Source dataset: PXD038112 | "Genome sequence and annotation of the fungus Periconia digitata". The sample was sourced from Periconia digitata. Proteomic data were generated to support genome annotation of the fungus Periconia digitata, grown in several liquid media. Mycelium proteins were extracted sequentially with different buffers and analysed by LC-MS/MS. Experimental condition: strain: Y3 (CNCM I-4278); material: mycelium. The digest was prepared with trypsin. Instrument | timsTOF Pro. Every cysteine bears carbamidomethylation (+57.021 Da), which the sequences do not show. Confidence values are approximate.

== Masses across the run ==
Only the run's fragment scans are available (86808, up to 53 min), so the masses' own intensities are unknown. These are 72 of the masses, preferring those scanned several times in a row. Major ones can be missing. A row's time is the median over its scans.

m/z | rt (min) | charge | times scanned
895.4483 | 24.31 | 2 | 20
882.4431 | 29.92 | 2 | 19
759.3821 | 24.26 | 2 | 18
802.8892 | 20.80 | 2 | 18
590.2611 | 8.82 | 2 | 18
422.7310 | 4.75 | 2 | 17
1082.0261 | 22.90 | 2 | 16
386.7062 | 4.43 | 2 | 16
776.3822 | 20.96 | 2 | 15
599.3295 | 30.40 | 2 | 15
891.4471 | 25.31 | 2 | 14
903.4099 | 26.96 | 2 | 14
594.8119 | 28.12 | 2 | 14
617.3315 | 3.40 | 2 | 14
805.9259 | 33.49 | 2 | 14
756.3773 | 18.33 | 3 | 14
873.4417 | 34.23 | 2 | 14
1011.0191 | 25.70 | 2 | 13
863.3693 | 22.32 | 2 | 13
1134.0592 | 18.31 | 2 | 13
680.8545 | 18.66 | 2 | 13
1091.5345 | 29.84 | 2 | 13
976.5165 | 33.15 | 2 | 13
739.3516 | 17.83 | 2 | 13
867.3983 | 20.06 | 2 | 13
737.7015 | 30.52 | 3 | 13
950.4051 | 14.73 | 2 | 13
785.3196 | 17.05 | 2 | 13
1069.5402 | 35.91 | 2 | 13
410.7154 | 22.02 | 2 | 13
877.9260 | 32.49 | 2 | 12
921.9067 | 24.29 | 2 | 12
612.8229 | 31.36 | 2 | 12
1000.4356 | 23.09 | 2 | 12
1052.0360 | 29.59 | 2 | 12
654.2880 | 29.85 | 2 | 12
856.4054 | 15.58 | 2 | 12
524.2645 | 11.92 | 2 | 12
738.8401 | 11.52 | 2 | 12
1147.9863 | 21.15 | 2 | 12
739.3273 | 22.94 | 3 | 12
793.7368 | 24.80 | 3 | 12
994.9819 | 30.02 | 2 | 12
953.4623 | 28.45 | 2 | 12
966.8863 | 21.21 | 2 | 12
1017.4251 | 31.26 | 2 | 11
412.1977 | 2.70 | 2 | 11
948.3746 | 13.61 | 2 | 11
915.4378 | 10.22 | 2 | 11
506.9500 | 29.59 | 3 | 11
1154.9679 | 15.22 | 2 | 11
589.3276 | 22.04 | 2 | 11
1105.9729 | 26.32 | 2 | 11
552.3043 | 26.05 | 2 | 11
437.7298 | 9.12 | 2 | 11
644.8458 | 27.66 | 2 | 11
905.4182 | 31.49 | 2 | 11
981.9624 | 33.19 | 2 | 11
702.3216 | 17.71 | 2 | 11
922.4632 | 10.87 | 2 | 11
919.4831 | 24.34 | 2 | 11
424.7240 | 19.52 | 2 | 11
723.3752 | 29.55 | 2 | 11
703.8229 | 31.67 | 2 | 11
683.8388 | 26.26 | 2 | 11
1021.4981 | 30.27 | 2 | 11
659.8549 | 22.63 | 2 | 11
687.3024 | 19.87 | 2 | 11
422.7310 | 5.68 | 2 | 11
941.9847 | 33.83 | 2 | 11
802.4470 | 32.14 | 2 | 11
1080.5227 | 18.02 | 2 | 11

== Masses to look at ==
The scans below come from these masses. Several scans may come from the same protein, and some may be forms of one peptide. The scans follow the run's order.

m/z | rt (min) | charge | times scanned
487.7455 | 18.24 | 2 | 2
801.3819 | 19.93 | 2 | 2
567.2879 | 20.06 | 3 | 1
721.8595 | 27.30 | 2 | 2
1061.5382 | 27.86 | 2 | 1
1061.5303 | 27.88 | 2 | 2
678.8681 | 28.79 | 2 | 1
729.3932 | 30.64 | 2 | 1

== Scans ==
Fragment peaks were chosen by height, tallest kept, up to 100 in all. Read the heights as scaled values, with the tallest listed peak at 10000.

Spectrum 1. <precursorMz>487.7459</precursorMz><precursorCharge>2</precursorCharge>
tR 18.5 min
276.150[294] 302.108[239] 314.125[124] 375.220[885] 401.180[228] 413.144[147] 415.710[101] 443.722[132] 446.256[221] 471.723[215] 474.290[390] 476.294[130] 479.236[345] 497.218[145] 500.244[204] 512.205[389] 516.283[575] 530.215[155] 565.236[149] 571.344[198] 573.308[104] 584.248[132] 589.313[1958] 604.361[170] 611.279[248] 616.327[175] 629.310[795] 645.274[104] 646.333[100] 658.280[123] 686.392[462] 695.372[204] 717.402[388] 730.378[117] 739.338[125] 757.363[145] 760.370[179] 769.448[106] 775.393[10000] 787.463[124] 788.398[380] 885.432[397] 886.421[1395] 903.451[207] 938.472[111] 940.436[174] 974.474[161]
Candidate sequences:
  AQWDVVEK [very high, 99%]
Protein: Nucleoprotein TPR/MLP1 domain-containing protein (PDIGIT_LOCUS3805, A0A9W4U7B5)
Ion assignments: 276.150 (y2), 375.220 (y3), 401.180 (WDV internal), 474.290 (y4), 479.236 (prec-NH3^2), 500.244 (WDVV internal), 589.313 (y5), 775.393 (y6), 885.432 (y7-H2O), 886.421 (y7-NH3), 903.451 (y7)

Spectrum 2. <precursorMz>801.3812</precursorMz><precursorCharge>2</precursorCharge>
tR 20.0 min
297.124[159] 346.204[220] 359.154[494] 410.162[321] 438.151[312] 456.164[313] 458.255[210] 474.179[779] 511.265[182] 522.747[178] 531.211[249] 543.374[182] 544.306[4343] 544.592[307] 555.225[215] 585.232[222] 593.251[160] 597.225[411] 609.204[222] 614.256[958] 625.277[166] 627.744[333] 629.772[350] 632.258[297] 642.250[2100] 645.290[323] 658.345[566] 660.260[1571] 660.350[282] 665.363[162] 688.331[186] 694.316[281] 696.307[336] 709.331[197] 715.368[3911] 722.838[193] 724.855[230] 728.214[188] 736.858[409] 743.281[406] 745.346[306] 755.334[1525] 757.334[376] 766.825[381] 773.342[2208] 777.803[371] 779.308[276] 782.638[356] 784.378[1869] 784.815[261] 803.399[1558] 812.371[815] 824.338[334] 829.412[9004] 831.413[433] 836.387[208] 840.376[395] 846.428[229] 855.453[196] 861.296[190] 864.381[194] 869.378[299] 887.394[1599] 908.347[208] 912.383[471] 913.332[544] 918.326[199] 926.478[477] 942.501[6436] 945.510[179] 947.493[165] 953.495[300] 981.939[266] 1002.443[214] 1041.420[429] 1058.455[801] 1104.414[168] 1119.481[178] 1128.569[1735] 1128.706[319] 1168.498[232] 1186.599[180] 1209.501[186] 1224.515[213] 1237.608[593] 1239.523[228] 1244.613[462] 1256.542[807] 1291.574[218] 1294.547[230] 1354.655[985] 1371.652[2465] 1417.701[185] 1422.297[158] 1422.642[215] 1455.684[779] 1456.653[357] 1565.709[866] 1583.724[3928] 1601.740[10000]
Candidate sequences:
  ETQDWINGNPTAQK [very high, 99%]
Protein: Nucleoprotein TPR/MLP1 domain-containing protein (PDIGIT_LOCUS3805, A0A9W4U7B5)
Ion assignments: 346.204 (y3), 359.154 (b3), 456.164 (b4-H2O), 474.179 (b4), 544.306 (y5), 642.250 (b5-H2O), 658.345 (y6), 660.260 (b5), 715.368 (y7), 736.858 (y13^2), 745.346 (a6), 755.334 (b6-H2O), 773.342 (b6), 812.371 (y8-NH3), 829.412 (y8), 869.378 (b7-H2O), 887.394 (b7), 942.501 (y9), 1041.420 (b9-NH3), 1058.455 (b9), 1128.569 (y10), 1239.523 (b11-NH3), 1256.542 (b11), 1354.655 (y12-NH3), 1371.652 (y12), 1455.684 (y13-NH3), 1601.740 (prec)

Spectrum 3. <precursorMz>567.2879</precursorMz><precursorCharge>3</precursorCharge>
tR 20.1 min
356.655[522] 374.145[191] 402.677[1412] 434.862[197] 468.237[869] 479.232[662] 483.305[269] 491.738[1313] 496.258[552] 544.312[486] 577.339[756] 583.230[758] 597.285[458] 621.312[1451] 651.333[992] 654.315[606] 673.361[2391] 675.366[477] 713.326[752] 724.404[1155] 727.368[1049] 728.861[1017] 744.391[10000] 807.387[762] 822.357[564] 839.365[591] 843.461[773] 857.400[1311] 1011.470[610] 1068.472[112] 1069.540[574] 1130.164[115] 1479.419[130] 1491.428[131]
Candidate sequences:
  EKDLENQVAELQQR [high, 90%]
Protein: Nucleoprotein TPR/MLP1 domain-containing protein (PDIGIT_LOCUS3805, A0A9W4U7B5)
Ion assignments: 356.655 (b6-NH3^2), 468.237 (b4-H2O), 544.312 (y4), 597.285 (b5-H2O), 673.361 (y5), 727.368 (y6-NH3), 744.391 (y6), 843.461 (y7), 857.400 (b7)

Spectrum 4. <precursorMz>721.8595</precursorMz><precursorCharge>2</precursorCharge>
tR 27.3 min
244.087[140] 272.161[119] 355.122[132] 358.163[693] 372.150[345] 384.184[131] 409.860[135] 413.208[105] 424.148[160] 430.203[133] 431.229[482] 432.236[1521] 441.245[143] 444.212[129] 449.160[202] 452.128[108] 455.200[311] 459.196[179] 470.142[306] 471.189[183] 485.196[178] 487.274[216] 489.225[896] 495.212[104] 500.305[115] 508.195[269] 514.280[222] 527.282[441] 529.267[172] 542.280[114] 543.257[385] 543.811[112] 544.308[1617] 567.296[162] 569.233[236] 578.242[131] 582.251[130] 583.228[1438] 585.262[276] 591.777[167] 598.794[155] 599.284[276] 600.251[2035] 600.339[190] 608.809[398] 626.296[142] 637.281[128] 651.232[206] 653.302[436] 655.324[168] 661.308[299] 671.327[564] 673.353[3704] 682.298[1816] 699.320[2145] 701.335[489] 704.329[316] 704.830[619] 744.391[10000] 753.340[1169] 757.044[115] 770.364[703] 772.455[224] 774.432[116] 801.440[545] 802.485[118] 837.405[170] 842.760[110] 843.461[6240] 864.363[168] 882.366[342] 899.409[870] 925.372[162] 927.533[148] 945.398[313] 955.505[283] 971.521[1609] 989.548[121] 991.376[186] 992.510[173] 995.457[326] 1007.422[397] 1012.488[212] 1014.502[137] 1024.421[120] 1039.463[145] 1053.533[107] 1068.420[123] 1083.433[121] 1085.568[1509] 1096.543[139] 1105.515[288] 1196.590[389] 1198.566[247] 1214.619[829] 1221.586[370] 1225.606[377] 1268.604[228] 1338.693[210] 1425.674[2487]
Against scan 3, this peptide measures about 257.14 Da lighter. Recurring here: scan 3's y4, y5, y6 and y7. Shifted by that mass: scan 3's b7 to 600.251 (b5 here).
Candidate sequences:
  DLENQVAELQQR [very high, 99%]
Protein: Nucleoprotein TPR/MLP1 domain-containing protein (PDIGIT_LOCUS3805, A0A9W4U7B5)
Ion assignments: 358.163 (b3), 372.150 (ENQ internal), 431.229 (y3), 527.282 (y4-NH3), 544.308 (y4), 582.251 (b5-H2O), 583.228 (b5-NH3), 598.794 (y10-H2O^2), 599.284 (y10-NH3^2), 600.251 (b5), 671.327 (a6), 673.353 (y5), 682.298 (b6-NH3), 699.320 (b6), 744.391 (y6), 753.340 (b7-NH3), 770.364 (b7), 843.461 (y7), 882.366 (b8-NH3), 899.409 (b8), 971.521 (y8), 995.457 (b9-NH3), 1012.488 (b9), 1085.568 (y9), 1196.590 (y10-H2O), 1214.619 (y10), 1268.604 (b11)

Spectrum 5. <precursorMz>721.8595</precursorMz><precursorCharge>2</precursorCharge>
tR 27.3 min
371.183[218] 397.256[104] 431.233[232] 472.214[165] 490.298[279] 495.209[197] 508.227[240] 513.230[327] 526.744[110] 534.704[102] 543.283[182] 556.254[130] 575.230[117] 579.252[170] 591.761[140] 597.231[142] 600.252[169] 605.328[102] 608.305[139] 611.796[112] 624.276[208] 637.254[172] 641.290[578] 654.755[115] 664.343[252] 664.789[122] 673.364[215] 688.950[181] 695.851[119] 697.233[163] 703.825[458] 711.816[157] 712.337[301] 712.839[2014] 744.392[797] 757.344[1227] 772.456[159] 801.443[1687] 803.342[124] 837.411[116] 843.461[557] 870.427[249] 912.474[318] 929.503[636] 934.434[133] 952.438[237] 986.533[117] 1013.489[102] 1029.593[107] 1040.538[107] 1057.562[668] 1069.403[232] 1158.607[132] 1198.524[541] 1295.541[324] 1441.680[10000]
The same precursor as scan 4 and at about the same time. Recurring here: that scan's b5, y3, y5, y6 and y7.
Candidate sequences:
  DLENQVAELQQR [high, 90%]
Protein: Nucleoprotein TPR/MLP1 domain-containing protein (PDIGIT_LOCUS3805, A0A9W4U7B5)
Ion assignments: 431.233 (y3), 543.283 (y9^2), 600.252 (b5), 664.343 (y11^2), 673.364 (y5), 712.839 (prec-H2O^2), 744.392 (y6), 843.461 (y7)
Apparently also in the isolation window: DPATQQPVDFPVK, 2+, precursor 721.36. Ions: 490.298 (y4), 801.443 (y7), 929.503 (y8), 1057.562 (y9), 1158.607 (y10)

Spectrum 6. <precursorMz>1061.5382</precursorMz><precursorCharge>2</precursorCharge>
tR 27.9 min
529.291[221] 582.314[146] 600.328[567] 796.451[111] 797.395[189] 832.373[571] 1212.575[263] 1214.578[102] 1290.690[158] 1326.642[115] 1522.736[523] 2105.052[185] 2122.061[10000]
Candidate sequences:
  SNTIIAPVNPSPVPGSEASER [high, 90%]
Protein: Nucleoprotein TPR/MLP1 domain-containing protein (PDIGIT_LOCUS3805, A0A9W4U7B5)
Ion assignments: 529.291 (b5), 582.314 (b6-H2O), 600.328 (b6), 796.451 (b8), 797.395 (y16^2), 832.373 (y8), 1212.575 (y12), 1290.690 (b13), 1326.642 (y13), 1522.736 (y15), 2122.061 (prec)

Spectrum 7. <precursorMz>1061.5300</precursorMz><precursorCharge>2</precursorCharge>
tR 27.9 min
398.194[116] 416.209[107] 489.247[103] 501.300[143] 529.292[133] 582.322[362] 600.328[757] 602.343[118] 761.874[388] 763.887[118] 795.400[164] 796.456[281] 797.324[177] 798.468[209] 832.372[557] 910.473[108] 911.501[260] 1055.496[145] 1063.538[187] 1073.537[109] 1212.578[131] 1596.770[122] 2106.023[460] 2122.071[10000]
Same precursor as scan 6 and at about the same time. The peaks in common include scan 6's b5, b6, b8, y8 and y12.
Candidate sequences:
  SNTIIAPVNPSPVPGSEASER [high, 90%]
Protein: Nucleoprotein TPR/MLP1 domain-containing protein (PDIGIT_LOCUS3805, A0A9W4U7B5)
Ion assignments: 398.194 (b4-H2O), 416.209 (b4), 501.300 (a5), 529.292 (b5), 582.322 (b6-H2O), 600.328 (b6), 761.874 (y15^2), 796.456 (b8), 832.372 (y8), 910.473 (y18^2), 1212.578 (y12), 2122.071 (prec)

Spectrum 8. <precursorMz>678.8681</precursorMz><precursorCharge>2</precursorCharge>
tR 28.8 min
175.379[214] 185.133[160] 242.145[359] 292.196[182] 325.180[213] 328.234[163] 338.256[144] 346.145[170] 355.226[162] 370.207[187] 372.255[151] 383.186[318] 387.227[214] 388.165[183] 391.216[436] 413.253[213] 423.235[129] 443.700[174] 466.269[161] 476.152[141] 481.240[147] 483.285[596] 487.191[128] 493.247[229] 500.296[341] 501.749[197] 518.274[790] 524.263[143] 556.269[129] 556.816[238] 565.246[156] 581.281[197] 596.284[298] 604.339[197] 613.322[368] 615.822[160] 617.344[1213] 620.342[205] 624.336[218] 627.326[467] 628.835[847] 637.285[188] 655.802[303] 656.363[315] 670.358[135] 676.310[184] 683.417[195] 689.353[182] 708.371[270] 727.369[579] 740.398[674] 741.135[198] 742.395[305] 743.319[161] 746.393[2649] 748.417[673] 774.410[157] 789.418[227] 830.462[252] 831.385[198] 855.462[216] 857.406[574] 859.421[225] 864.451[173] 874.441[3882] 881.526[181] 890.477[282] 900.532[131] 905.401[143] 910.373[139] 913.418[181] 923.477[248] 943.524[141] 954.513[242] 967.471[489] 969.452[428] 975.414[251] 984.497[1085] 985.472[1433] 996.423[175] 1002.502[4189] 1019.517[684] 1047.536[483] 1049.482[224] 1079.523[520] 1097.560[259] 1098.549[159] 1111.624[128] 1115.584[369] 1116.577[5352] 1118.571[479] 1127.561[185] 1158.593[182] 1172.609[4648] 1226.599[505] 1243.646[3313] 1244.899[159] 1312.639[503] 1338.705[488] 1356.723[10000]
Candidate sequences:
  IAGLQQEVEELK [very high, 99%]
Protein: Nucleoprotein TPR/MLP1 domain-containing protein (PDIGIT_LOCUS3805, A0A9W4U7B5)
Ion assignments: 242.145 (b3), 355.226 (b4), 370.207 (LQQ internal), 466.269 (b5-NH3), 483.285 (b5), 493.247 (y8-NH3^2), 501.749 (y8^2), 518.274 (y4), 613.322 (y11-H2O^2), 617.344 (y5), 670.358 (prec-NH3^2), 740.398 (b7), 746.393 (y6), 857.406 (y7-NH3), 874.441 (y7), 984.497 (y8-H2O), 985.472 (y8-NH3), 1002.502 (y8), 1079.523 (b10-H2O), 1097.560 (b10), 1098.549 (y9-NH3), 1115.584 (y9), 1172.609 (y10), 1226.599 (y11-NH3), 1243.646 (y11), 1356.723 (prec)

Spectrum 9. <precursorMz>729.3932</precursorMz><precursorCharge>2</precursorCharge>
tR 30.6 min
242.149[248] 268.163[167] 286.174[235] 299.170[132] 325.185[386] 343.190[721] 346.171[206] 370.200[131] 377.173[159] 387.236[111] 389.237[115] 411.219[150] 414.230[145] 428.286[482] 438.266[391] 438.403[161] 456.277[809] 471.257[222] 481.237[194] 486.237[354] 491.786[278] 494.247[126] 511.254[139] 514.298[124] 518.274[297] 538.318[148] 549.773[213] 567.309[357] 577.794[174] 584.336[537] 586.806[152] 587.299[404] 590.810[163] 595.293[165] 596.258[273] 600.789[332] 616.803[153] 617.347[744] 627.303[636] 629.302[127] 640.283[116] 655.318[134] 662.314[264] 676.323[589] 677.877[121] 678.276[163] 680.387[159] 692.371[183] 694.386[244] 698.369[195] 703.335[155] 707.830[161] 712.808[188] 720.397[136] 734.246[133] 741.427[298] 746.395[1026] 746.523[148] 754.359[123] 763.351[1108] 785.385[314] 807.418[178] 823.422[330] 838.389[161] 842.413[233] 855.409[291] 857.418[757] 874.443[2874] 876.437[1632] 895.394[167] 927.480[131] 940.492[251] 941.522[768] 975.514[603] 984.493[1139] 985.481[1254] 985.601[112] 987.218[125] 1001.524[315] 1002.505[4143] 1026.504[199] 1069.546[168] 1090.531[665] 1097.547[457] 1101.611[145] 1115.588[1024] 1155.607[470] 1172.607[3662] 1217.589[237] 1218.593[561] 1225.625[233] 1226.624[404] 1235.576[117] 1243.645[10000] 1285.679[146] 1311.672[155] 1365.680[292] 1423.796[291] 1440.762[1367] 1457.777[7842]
Compared with scan 8, the neutral mass is about 101.05 Da heavier. The peaks in common include scan 8's y4, y5, y6, y7, y8, y9, y10 and y11. Moved by the same mass: that scan's b4 to 456.277 (b5 here), b5 to 584.336 (b6 here).
Candidate sequences:
  TIAGLQQEVEELK [very high, 99%]
Protein: Nucleoprotein TPR/MLP1 domain-containing protein (PDIGIT_LOCUS3805, A0A9W4U7B5)
Ion assignments: 242.149 (LQ internal), 268.163 (b3-H2O), 286.174 (b3), 299.170 (GLQ internal), 325.185 (b4-H2O), 389.237 (y3), 428.286 (a5), 438.266 (b5-H2O), 456.277 (b5), 518.274 (y4), 567.309 (b6-NH3), 584.336 (b6), 586.806 (y10^2), 617.347 (y5), 694.386 (b7-H2O), 746.395 (y6), 823.422 (b8-H2O), 857.418 (y7-NH3), 874.443 (y7), 984.493 (y8-H2O), 985.481 (y8-NH3), 1002.505 (y8), 1069.546 (b10), 1115.588 (y9), 1172.607 (y10), 1225.625 (y11-H2O), 1226.624 (y11-NH3), 1243.645 (y11), 1311.672 (b12), 1457.777 (prec)

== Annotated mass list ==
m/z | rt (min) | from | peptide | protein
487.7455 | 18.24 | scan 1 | AQWDVVEK | Nucleoprotein TPR/MLP1 domain-containing protein (A0A9W4U7B5)
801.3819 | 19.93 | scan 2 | ETQDWINGNPTAQK | Nucleoprotein TPR/MLP1 domain-containing protein (A0A9W4U7B5)
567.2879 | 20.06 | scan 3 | EKDLENQVAELQQR | Nucleoprotein TPR/MLP1 domain-containing protein (A0A9W4U7B5)
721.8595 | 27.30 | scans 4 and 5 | DLENQVAELQQR | Nucleoprotein TPR/MLP1 domain-containing protein (A0A9W4U7B5)
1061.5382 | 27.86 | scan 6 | SNTIIAPVNPSPVPGSEASER | Nucleoprotein TPR/MLP1 domain-containing protein (A0A9W4U7B5)
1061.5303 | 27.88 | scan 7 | SNTIIAPVNPSPVPGSEASER | Nucleoprotein TPR/MLP1 domain-containing protein (A0A9W4U7B5)
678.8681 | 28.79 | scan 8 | IAGLQQEVEELK | Nucleoprotein TPR/MLP1 domain-containing protein (A0A9W4U7B5)
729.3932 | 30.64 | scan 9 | TIAGLQQEVEELK | Nucleoprotein TPR/MLP1 domain-containing protein (A0A9W4U7B5)

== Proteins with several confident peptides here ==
- Scans 1, 2, 3, 4, 5, 6, 7, 8 and 9: 7 peptides of Nucleoprotein TPR/MLP1 domain-containing protein (PDIGIT_LOCUS3805, A0A9W4U7B5). These scans cover residues 1553-1566, 1742-1754, 1761-1795 and 1872-1879 of its 2158 residues.